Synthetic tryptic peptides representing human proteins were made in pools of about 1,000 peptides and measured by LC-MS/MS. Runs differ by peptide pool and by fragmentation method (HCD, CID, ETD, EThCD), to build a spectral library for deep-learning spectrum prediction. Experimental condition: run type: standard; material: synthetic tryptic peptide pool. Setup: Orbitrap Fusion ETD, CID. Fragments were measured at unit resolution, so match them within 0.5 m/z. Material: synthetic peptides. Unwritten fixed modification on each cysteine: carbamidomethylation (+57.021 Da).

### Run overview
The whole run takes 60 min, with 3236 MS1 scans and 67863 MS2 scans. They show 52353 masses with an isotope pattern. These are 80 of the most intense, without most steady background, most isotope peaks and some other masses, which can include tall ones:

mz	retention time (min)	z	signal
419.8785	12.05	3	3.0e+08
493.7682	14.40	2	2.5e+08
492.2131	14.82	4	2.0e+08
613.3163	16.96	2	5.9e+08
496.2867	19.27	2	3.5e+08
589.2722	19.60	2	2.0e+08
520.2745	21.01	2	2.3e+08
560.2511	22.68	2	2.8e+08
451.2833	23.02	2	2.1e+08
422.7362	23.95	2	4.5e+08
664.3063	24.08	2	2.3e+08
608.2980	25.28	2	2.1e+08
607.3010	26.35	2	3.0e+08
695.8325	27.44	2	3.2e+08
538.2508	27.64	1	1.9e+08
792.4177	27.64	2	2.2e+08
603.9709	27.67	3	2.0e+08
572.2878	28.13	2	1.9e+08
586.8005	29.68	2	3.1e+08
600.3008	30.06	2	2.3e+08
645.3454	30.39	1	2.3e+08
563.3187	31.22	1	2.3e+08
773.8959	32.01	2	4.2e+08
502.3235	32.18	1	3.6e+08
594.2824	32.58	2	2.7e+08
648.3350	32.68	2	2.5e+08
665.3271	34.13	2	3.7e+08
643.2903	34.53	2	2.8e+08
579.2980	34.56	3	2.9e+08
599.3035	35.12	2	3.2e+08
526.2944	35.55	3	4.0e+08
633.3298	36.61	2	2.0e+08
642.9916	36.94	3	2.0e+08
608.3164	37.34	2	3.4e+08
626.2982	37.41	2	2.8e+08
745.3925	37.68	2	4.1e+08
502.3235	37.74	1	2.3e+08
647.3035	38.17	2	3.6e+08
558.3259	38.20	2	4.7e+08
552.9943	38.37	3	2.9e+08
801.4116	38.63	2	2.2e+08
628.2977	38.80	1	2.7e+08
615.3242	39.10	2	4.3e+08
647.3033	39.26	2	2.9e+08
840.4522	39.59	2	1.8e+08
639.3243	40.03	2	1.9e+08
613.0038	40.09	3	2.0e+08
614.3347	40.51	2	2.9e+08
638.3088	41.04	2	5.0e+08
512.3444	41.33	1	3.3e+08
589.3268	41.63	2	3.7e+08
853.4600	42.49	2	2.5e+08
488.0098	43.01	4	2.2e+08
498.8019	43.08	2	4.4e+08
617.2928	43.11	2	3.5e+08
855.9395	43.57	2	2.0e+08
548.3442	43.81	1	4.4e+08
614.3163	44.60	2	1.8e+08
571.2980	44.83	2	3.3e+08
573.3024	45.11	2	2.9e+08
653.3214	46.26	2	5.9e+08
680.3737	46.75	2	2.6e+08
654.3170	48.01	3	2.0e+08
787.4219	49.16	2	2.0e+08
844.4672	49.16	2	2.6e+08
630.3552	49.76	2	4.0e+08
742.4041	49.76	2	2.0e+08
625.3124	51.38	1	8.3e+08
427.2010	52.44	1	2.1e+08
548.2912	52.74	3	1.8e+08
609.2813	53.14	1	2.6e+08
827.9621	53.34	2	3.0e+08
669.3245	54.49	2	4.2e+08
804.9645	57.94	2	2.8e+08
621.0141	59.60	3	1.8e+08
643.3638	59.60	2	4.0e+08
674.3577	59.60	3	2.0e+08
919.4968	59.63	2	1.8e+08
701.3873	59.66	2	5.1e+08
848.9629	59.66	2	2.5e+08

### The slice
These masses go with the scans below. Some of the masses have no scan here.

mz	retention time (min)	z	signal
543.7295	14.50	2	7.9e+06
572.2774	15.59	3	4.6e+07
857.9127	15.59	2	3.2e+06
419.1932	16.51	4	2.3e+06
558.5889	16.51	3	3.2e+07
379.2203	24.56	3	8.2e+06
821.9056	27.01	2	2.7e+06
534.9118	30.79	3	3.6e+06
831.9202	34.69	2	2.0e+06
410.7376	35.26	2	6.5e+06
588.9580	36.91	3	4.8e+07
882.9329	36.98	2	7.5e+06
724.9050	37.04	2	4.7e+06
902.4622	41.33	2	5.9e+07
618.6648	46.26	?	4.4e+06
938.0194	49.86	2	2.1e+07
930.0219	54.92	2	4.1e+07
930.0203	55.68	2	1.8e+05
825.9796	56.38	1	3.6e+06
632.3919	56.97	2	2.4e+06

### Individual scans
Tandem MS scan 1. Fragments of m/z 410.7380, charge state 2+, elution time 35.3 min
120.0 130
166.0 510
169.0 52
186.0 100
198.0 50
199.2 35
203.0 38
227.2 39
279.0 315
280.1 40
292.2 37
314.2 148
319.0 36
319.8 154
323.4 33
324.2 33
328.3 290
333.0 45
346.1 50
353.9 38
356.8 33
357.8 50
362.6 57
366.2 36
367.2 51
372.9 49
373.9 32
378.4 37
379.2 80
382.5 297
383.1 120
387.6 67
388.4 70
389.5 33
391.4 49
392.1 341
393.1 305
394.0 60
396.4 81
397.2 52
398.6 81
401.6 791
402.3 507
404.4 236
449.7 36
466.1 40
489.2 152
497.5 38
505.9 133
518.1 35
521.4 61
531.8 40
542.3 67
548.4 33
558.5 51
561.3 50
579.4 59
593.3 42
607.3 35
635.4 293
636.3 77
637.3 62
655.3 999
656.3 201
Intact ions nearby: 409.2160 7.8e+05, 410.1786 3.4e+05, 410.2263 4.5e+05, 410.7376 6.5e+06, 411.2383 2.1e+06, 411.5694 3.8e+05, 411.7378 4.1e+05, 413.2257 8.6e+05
Match: GQSRLIF (almost certain)
Fragment annotation: 120.0 -> immonium F, 166.0 -> y1, 169.0 -> b2-NH3, 186.0 -> b2, 279.0 -> y2, 328.3 -> b6(2+), 382.5 -> y6(2+), 392.1 -> y3, 401.6 -> parent-H2O(2+), 542.3 -> b5, 548.4 -> y4, 635.4 -> y5, 636.3 -> y5 iso1, 655.3 -> b6, 656.3 -> b6 iso1

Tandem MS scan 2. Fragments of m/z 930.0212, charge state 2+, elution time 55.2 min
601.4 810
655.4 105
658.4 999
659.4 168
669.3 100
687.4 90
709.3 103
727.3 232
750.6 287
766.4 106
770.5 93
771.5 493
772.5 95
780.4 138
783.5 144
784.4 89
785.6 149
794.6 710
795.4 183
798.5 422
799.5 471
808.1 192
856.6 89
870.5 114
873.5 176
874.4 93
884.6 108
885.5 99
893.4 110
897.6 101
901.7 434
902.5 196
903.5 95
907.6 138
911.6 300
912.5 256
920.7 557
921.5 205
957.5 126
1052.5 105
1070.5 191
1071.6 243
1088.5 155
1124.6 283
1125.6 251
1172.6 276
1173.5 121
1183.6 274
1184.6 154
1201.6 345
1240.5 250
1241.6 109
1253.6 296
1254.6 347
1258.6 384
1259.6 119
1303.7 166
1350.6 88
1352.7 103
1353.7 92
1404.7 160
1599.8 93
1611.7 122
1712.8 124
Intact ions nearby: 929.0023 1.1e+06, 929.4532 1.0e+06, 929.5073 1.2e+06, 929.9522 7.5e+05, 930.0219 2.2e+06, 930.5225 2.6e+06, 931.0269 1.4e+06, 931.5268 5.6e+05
Match: LEVLTMTNSVLGPPFLK (almost certain)
Fragment annotation: 601.4 -> y5, 658.4 -> y6, 669.3 -> b6-H2O, 687.4 -> b6, 770.5 -> b7-H2O, 771.5 -> y7, 772.5 -> y7 iso1, 870.5 -> y8, 873.5 -> y16(2+), 920.7 -> parent-H2O(2+), 957.5 -> y9, 1070.5 -> b10-H2O, 1071.6 -> y10, 1088.5 -> b10, 1172.6 -> y11, 1173.5 -> y11 iso1, 1183.6 -> b11-H2O, 1201.6 -> b11, 1240.5 -> b12-H2O, 1258.6 -> b12, 1259.6 -> b12 iso1, 1303.7 -> y12, 1404.7 -> y13, 1599.8 -> b15, 1712.8 -> b16

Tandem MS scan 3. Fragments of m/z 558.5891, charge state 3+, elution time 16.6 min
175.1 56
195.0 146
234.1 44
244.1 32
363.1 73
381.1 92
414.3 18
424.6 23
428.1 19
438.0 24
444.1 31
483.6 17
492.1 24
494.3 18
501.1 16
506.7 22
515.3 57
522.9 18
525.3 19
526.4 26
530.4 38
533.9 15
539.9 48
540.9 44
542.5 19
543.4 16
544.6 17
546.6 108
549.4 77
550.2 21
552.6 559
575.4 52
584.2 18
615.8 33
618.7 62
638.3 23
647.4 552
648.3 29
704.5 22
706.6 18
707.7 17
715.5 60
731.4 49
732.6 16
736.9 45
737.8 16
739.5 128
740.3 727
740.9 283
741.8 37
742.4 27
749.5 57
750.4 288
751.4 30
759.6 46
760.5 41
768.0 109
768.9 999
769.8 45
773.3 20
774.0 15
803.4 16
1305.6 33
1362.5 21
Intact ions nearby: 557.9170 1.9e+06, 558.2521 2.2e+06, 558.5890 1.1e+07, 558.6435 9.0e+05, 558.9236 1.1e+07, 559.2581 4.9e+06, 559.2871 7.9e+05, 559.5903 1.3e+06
Match: HGWGSGSNAGYRGPDR (almost certain)
Fragment annotation: 175.1 -> y1, 195.0 -> b2, 363.1 -> b3-H2O, 381.1 -> b3, 438.0 -> b4, 444.1 -> y4, 546.6 -> y10(2+), 552.6 -> parent-H2O(3+), 575.4 -> y11(2+), 615.8 -> b12(2+), 618.7 -> y12(2+), 638.3 -> y13-H2O(2+), 647.4 -> y13(2+), 731.4 -> y14-H2O(2+), 740.3 -> y14(2+), 750.4 -> b15(2+), 768.9 -> y15(2+)

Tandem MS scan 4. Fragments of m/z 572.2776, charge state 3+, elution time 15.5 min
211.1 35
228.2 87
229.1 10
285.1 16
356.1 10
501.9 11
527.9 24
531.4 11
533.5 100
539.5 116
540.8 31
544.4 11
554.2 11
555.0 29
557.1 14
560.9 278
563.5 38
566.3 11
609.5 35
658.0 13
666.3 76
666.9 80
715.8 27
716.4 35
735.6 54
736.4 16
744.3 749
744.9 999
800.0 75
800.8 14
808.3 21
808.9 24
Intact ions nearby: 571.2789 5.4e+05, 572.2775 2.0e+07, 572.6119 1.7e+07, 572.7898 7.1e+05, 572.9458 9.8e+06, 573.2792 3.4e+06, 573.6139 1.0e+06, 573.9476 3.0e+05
Match: VQGVNSQCHSSPISSK (almost certain)
Fragment annotation: 211.1 -> b2-NH3, 228.2 -> b2, 533.5 -> y15-H2O(3+), 539.5 -> y15(3+), 609.5 -> y11(2+), 666.3 -> y12(2+), 715.8 -> y13(2+), 735.6 -> y14-H2O(2+), 744.3 -> y14(2+), 808.3 -> y15(2+)

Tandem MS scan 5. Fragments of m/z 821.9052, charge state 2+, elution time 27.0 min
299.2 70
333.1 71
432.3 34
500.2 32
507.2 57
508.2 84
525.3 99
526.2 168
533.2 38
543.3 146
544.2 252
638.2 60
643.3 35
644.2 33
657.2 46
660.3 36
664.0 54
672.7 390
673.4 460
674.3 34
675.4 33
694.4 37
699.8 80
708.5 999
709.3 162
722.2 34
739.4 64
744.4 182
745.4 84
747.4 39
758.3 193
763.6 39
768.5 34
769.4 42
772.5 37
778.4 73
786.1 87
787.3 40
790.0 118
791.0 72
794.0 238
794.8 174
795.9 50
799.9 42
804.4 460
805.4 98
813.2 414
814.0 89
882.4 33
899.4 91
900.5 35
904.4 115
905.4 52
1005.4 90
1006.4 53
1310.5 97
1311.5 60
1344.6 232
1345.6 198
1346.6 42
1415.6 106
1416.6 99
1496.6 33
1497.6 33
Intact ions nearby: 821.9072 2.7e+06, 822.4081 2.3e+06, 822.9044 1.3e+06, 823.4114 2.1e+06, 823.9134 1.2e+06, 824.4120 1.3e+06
Match: AQVPNQTCPNTVWK (almost certain)
Fragment annotation: 299.2 -> b3, 333.1 -> y2, 432.3 -> y3, 533.2 -> y4, 638.2 -> b6, 672.7 -> y11(2+), 739.4 -> b7, 744.4 -> y6, 745.4 -> y6 iso1, 813.2 -> parent-H2O(2+), 882.4 -> b8-NH3, 899.4 -> b8, 900.5 -> b8 iso1, 904.4 -> y7, 905.4 -> y7 iso1, 1005.4 -> y8, 1006.4 -> y8 iso1, 1310.5 -> b12, 1311.5 -> b12 iso1, 1344.6 -> y11, 1345.6 -> y11 iso1, 1496.6 -> b13, 1497.6 -> b13 iso1

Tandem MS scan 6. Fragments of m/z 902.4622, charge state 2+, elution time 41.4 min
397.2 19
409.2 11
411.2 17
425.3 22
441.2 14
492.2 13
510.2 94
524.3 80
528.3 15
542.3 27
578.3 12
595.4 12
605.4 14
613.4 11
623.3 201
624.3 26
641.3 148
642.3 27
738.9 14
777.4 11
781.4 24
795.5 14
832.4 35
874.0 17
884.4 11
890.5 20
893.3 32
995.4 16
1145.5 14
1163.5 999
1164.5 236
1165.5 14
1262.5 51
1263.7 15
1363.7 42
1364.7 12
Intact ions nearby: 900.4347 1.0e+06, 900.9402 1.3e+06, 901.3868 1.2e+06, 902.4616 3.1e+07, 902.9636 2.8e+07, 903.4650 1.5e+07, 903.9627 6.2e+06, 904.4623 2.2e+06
Match: VDLLTVPAVDTQM[Oxidation]ETR (highly likely)
Fragment annotation: 524.3 -> b5-H2O, 542.3 -> b5, 623.3 -> b6-H2O, 641.3 -> b6, 642.3 -> b6 iso1, 890.5 -> b9-H2O, 893.3 -> parent-H2O(2+), 1163.5 -> y10, 1164.5 -> y10 iso1, 1262.5 -> y11, 1263.7 -> y11 iso1, 1363.7 -> y12, 1364.7 -> y12 iso1

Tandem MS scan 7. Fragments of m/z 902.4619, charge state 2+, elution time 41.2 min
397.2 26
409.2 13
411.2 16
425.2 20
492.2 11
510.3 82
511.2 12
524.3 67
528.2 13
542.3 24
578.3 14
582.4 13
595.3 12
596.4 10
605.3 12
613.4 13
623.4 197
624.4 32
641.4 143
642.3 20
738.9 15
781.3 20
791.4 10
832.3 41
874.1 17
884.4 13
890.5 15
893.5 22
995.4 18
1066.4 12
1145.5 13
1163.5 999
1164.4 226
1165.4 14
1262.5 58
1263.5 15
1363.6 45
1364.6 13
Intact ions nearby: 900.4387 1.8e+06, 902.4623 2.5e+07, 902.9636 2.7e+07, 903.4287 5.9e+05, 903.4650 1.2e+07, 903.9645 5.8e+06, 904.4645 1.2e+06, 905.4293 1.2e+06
The same precursor as scan 6 and at about the same time. Recurring here: scan 6's b5, b6, y10, y11 and y12.
Match: VDLLTVPAVDTQM[Oxidation]ETR (highly likely)
Fragment annotation: 524.3 -> b5-H2O, 542.3 -> b5, 623.4 -> b6-H2O, 624.4 -> b6-H2O iso1, 641.4 -> b6, 642.3 -> b6 iso1, 781.3 -> y6, 791.4 -> b8-H2O, 890.5 -> b9-H2O, 893.5 -> parent-H2O(2+), 1163.5 -> y10, 1164.4 -> y10 iso1, 1262.5 -> y11, 1263.5 -> y11 iso1, 1363.6 -> y12, 1364.6 -> y12 iso1

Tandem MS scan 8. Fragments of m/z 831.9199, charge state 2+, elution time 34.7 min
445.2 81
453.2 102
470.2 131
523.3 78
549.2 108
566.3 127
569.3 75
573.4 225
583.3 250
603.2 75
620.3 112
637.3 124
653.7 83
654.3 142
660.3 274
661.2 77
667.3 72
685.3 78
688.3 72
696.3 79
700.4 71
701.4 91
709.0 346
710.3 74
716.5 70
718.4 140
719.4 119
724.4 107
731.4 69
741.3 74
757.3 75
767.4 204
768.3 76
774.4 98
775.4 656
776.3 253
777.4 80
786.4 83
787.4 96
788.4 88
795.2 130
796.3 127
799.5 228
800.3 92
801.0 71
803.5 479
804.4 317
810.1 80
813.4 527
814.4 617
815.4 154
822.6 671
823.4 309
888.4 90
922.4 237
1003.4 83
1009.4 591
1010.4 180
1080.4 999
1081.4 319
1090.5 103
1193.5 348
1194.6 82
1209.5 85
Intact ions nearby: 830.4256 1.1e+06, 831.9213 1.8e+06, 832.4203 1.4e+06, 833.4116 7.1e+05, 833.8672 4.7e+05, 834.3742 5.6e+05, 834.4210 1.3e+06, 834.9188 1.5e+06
Match: LNNQIASFDSPSLEK (almost certain)
Fragment annotation: 453.2 -> b4-NH3, 470.2 -> b4, 566.3 -> b5-NH3, 573.4 -> y5, 583.3 -> b5, 637.3 -> b6-NH3, 654.3 -> b6, 660.3 -> y6, 718.4 -> y13(2+), 724.4 -> b7-NH3, 741.3 -> b7, 757.3 -> y7-H2O, 775.4 -> y7, 776.3 -> y7 iso1, 822.6 -> parent-H2O(2+), 888.4 -> b8, 922.4 -> y8, 1003.4 -> b9, 1009.4 -> y9, 1010.4 -> y9 iso1, 1080.4 -> y10, 1081.4 -> y10 iso1, 1090.5 -> b10, 1193.5 -> y11, 1194.6 -> y11 iso1

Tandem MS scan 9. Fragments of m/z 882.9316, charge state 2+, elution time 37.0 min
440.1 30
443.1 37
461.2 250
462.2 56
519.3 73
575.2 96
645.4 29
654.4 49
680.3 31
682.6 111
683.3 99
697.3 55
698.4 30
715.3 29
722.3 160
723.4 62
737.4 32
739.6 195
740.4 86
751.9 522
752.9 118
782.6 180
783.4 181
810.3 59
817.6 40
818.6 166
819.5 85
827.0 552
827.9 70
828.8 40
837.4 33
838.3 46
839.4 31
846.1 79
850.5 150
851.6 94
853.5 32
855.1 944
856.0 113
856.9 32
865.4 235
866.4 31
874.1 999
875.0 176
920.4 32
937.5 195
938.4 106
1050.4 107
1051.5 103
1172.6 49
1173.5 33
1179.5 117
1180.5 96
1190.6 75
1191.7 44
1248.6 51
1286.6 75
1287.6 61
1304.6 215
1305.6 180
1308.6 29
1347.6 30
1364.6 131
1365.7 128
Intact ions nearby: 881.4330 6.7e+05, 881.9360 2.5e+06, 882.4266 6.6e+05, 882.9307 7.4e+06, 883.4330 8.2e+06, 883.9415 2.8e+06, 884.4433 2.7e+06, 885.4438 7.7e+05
Match: EASIGQELSKFNPCGK (almost certain)
Fragment annotation: 440.1 -> b5-H2O, 443.1 -> y4-H2O, 461.2 -> y4, 462.2 -> y4 iso1, 575.2 -> y5, 654.4 -> y11(2+), 697.3 -> b7-H2O, 698.4 -> b7-H2O iso1, 715.3 -> b7, 722.3 -> y6, 723.4 -> y6 iso1, 739.6 -> y13(2+), 810.3 -> b8-H2O, 818.6 -> y15(2+), 850.5 -> y7, 851.6 -> y7 iso1, 874.1 -> parent-H2O(2+), 920.4 -> y8-NH3, 937.5 -> y8, 938.4 -> y8 iso1, 1050.4 -> y9, 1172.6 -> b11-H2O, 1179.5 -> y10, 1180.5 -> y10 iso1, 1190.6 -> b11, 1191.7 -> b11 iso1, 1286.6 -> b12-H2O, 1304.6 -> b12, 1305.6 -> b12 iso1, 1347.6 -> y12-NH3, 1364.6 -> y12, 1365.7 -> y12 iso1

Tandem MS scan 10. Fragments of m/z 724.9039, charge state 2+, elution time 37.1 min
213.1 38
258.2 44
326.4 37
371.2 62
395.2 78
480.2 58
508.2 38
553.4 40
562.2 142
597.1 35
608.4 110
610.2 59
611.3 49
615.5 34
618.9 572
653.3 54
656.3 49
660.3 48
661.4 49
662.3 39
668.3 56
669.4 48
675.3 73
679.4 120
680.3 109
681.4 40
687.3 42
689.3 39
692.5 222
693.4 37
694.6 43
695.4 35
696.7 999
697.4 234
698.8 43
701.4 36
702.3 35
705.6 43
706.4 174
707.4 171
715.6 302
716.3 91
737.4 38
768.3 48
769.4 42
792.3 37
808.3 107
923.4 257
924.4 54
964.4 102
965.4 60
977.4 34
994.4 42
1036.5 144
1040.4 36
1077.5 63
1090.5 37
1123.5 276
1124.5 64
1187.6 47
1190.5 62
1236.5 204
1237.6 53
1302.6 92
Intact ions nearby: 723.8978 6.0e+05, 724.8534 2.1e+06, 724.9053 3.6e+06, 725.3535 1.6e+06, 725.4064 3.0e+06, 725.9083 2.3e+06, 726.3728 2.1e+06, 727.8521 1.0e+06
Match: VIISIDAEKAFDK (almost certain)
Fragment annotation: 213.1 -> b2, 326.4 -> b3, 395.2 -> b4-H2O, 480.2 -> y4, 508.2 -> b5-H2O, 562.2 -> y10(2+), 608.4 -> y5, 618.9 -> y11(2+), 675.3 -> y12(2+), 715.6 -> parent-H2O(2+), 737.4 -> y6, 808.3 -> y7, 923.4 -> y8, 924.4 -> y8 iso1, 1036.5 -> y9, 1040.4 -> b10, 1123.5 -> y10, 1124.5 -> y10 iso1, 1187.6 -> b11, 1236.5 -> y11, 1237.6 -> y11 iso1, 1302.6 -> b12

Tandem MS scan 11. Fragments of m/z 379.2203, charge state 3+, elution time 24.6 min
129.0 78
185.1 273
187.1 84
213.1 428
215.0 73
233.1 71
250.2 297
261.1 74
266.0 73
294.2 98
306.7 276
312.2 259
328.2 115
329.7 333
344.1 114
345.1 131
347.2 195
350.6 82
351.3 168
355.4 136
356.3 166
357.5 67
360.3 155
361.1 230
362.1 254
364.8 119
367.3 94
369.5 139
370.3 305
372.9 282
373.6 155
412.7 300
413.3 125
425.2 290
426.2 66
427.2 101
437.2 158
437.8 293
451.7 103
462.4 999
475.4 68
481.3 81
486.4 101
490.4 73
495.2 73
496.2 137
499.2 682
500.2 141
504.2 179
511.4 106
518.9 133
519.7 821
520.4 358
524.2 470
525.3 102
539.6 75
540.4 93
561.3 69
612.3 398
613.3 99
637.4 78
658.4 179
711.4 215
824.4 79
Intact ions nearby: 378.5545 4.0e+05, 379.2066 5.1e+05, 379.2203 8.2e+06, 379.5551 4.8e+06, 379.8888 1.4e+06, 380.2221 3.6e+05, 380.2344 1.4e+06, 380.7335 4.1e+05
Match: PDVLVIHQSK (almost certain)
Fragment annotation: 129.0 -> y1-H2O, 185.1 -> a2, 213.1 -> b2, 250.2 -> y4(2+), 306.7 -> y5(2+), 312.2 -> b3, 345.1 -> y3-NH3, 356.3 -> y6(2+), 362.1 -> y3, 412.7 -> y7(2+), 425.2 -> b4, 426.2 -> b4 iso1, 451.7 -> b8(2+), 462.4 -> y8(2+), 486.4 -> b9-H2O(2+), 495.2 -> b9(2+), 499.2 -> y4, 500.2 -> y4 iso1, 519.7 -> y9(2+), 524.2 -> b5, 525.3 -> b5 iso1, 612.3 -> y5, 613.3 -> y5 iso1, 637.4 -> b6, 711.4 -> y6, 824.4 -> y7

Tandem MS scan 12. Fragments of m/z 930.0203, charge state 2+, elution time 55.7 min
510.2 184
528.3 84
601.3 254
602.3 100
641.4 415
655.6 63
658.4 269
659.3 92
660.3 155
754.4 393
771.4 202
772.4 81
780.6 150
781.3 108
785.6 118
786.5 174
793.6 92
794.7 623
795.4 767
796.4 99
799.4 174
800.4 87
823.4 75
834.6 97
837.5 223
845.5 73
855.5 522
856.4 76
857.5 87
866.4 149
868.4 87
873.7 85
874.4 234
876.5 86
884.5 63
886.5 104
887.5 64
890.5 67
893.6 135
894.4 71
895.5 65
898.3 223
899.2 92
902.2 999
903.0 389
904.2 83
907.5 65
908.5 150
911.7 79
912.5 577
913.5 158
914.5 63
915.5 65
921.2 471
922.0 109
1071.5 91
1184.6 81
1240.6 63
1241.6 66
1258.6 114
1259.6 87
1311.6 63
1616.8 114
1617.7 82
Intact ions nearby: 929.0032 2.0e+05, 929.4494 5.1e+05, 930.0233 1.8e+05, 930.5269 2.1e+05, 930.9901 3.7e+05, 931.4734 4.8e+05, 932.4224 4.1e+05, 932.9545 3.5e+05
The same precursor as scan 2 and at about the same time. Shared peaks include that scan's b12, y5, y6, y7 and y16(2+).
Match: LEVLTMTNSVLGPPFLK (highly likely)
Fragment annotation: 528.3 -> a5, 601.3 -> y5, 602.3 -> y5 iso1, 641.4 -> y6-NH3, 658.4 -> y6, 754.4 -> y7-NH3, 771.4 -> y7, 772.4 -> y7 iso1, 873.7 -> y16(2+), 884.5 -> b8-H2O, 902.2 -> b8, 903.0 -> b8 iso1, 921.2 -> parent-H2O(2+), 1071.5 -> y10 or b10-NH3, 1184.6 -> b11-NH3, 1240.6 -> b12-H2O, 1241.6 -> b12-NH3, 1258.6 -> b12, 1259.6 -> b12 iso1, 1616.8 -> y15, 1617.7 -> y15 iso1

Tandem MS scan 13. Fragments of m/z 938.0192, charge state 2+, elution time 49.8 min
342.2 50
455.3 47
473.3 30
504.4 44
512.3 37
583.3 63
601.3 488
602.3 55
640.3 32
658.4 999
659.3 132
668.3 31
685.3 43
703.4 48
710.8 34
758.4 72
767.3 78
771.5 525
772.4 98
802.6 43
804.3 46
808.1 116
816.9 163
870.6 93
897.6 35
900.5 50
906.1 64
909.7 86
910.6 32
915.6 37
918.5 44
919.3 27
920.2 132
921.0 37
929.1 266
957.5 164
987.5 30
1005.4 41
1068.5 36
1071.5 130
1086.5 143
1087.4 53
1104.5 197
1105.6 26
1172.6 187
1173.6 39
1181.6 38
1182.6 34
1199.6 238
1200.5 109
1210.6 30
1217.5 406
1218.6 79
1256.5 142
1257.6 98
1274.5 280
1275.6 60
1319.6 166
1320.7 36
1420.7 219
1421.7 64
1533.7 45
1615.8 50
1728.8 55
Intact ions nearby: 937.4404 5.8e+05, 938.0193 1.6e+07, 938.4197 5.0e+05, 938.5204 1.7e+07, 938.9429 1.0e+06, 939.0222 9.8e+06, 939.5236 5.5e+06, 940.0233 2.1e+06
Against scan 2, this peptide measures about 16.00 Da heavier. Shared peaks include scan 2's y5, y6, y7, y8, y9, y10 and y11. Shifted by that mass: scan 2's b6 to 703.4, b10 to 1104.5, b11 to 1217.5, b12 to 1274.5, b15 to 1615.8.
Match: LEVLTM[Oxidation]TNSVLGPPFLK (almost certain)
Fragment annotation: 342.2 -> b3, 455.3 -> b4, 504.4 -> y4, 583.3 -> y5-H2O, 601.3 -> y5, 602.3 -> y5 iso1, 640.3 -> y6-H2O, 658.4 -> y6, 659.3 -> y6 iso1, 685.3 -> b6-H2O, 703.4 -> b6, 710.8 -> y13(2+), 767.3 -> y14(2+), 771.5 -> y7, 772.4 -> y7 iso1, 804.3 -> b7, 808.1 -> y15-H2O(2+), 816.9 -> y15(2+), 870.6 -> y8, 900.5 -> b8-H2O, 918.5 -> b8, 919.3 -> b8 iso1, 929.1 -> parent-H2O(2+), 957.5 -> y9, 987.5 -> b9-H2O, 1005.4 -> b9, 1071.5 -> y10, 1086.5 -> b10-H2O, 1104.5 -> b10, 1105.6 -> b10 iso1, 1172.6 -> y11, 1173.6 -> y11 iso1, 1199.6 -> b11-H2O, 1217.5 -> b11, 1218.6 -> b11 iso1, 1256.5 -> b12-H2O, 1274.5 -> b12, 1275.6 -> b12 iso1, 1319.6 -> y12, 1320.7 -> y12 iso1, 1420.7 -> y13, 1421.7 -> y13 iso1, 1533.7 -> y14, 1615.8 -> b15, 1728.8 -> b16

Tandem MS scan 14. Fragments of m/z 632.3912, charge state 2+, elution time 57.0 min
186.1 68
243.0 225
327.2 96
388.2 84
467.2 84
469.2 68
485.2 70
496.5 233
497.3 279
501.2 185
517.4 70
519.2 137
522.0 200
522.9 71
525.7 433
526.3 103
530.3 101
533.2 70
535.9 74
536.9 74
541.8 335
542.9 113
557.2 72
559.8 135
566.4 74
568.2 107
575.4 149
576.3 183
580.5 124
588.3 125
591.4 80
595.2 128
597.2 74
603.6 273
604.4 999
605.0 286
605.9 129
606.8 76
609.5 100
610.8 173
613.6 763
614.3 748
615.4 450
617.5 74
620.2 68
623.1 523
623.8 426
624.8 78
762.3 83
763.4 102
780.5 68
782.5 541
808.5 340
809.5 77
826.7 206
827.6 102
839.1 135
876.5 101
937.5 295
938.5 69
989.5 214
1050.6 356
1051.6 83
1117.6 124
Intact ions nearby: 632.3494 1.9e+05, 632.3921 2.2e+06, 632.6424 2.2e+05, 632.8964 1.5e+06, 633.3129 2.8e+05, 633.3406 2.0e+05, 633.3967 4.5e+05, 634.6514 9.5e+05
Match: NVLEGIHLIKK (almost certain)
Fragment annotation: 186.1 -> a2, 327.2 -> b3, 388.2 -> y3, 469.2 -> y8(2+), 485.2 -> a5, 501.2 -> y4, 525.7 -> y9(2+), 566.4 -> y10-H2O(2+), 575.4 -> y10(2+), 623.1 -> parent-H2O(2+), 763.4 -> b7, 808.5 -> y7, 809.5 -> y7 iso1, 876.5 -> b8, 937.5 -> y8, 938.5 -> y8 iso1, 989.5 -> b9, 1050.6 -> y9, 1051.6 -> y9 iso1, 1117.6 -> b10

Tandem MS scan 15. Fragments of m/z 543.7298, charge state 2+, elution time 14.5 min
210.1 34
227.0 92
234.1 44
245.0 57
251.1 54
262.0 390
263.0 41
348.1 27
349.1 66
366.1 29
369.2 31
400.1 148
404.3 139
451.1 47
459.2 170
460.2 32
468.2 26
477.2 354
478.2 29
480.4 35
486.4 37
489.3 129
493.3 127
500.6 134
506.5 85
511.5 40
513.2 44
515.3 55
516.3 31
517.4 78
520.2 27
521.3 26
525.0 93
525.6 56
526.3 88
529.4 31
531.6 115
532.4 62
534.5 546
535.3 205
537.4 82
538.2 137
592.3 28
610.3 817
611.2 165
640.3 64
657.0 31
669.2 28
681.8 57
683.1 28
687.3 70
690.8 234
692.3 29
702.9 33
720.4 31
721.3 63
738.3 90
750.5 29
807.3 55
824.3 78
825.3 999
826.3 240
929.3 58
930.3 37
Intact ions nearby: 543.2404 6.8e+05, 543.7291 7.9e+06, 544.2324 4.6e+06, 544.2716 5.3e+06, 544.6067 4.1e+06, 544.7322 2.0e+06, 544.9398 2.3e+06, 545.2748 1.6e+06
Match: TCSQPLHED (almost certain)
Fragment annotation: 234.1 -> a2, 262.0 -> b2, 263.0 -> y2, 349.1 -> b3, 400.1 -> y3, 459.2 -> b4-H2O, 477.2 -> b4, 478.2 -> b4 iso1, 493.3 -> y8(2+), 513.2 -> y4, 534.5 -> parent-H2O(2+), 592.3 -> y5-H2O, 610.3 -> y5, 611.2 -> y5 iso1, 687.3 -> b6, 720.4 -> y6-H2O, 721.3 -> y6-NH3, 738.3 -> y6, 824.3 -> b7, 825.3 -> y7, 826.3 -> y7 iso1

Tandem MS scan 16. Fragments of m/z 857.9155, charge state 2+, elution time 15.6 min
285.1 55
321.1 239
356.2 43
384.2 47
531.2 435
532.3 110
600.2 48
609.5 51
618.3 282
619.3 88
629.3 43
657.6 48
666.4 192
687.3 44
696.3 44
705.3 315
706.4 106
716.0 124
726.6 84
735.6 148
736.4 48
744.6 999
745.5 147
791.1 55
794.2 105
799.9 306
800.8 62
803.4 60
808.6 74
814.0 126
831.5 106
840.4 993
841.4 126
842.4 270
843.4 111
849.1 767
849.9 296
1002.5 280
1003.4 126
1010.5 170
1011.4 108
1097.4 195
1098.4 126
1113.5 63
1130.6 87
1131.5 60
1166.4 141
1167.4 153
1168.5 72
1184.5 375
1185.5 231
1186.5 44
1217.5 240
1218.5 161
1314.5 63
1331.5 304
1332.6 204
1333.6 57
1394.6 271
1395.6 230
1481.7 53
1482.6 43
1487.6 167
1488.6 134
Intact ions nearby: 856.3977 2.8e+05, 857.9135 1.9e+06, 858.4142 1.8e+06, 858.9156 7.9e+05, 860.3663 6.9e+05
The same neutral mass as scan 4, at another charge and at about the same time. Recurring here: that scan's y11(2+), y12(2+), y13(2+), y14(2+) and y15(2+).
Match: VQGVNSQCHSSPISSK (almost certain)
Fragment annotation: 285.1 -> b3, 321.1 -> y3, 356.2 -> a4, 384.2 -> b4, 531.2 -> y5, 532.3 -> y5 iso1, 609.5 -> y11(2+), 618.3 -> y6, 619.3 -> y6 iso1, 666.4 -> y12(2+), 687.3 -> y7-H2O, 696.3 -> b7-NH3, 705.3 -> y7, 706.4 -> y7 iso1, 716.0 -> y13(2+), 744.6 -> y14(2+), 808.6 -> y15(2+), 842.4 -> y8, 843.4 -> y8 iso1, 849.1 -> parent-H2O(2+), 1002.5 -> y9, 1003.4 -> y9 iso1, 1010.5 -> b9, 1011.4 -> b9 iso1, 1097.4 -> b10, 1098.4 -> b10 iso1, 1113.5 -> y10-NH3, 1130.6 -> y10, 1131.5 -> y10 iso1, 1166.4 -> b11-H2O, 1167.4 -> b11-NH3, 1168.5 -> b11-NH3 iso1, 1184.5 -> b11, 1185.5 -> b11 iso1, 1217.5 -> y11, 1218.5 -> y11 iso1, 1314.5 -> y12-NH3, 1331.5 -> y12, 1332.6 -> y12 iso1, 1394.6 -> b13, 1395.6 -> b13 iso1, 1481.7 -> b14, 1482.6 -> b14 iso1, 1487.6 -> y14, 1488.6 -> y14 iso1

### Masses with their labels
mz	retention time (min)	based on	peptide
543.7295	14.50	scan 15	TCSQPLHED
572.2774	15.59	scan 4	VQGVNSQCHSSPISSK
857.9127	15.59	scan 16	VQGVNSQCHSSPISSK
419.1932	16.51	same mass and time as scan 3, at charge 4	HGWGSGSNAGYRGPDR
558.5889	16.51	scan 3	HGWGSGSNAGYRGPDR
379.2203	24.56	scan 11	PDVLVIHQSK
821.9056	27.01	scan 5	AQVPNQTCPNTVWK
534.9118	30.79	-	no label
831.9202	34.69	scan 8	LNNQIASFDSPSLEK
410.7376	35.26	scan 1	GQSRLIF
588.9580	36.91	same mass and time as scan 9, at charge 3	EASIGQELSKFNPCGK
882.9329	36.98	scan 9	EASIGQELSKFNPCGK
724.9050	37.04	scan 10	VIISIDAEKAFDK
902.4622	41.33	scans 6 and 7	VDLLTVPAVDTQM[Oxidation]ETR
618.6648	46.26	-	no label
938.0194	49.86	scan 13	LEVLTM[Oxidation]TNSVLGPPFLK
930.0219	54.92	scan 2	LEVLTMTNSVLGPPFLK
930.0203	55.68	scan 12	LEVLTMTNSVLGPPFLK
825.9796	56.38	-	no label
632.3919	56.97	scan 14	NVLEGIHLIKK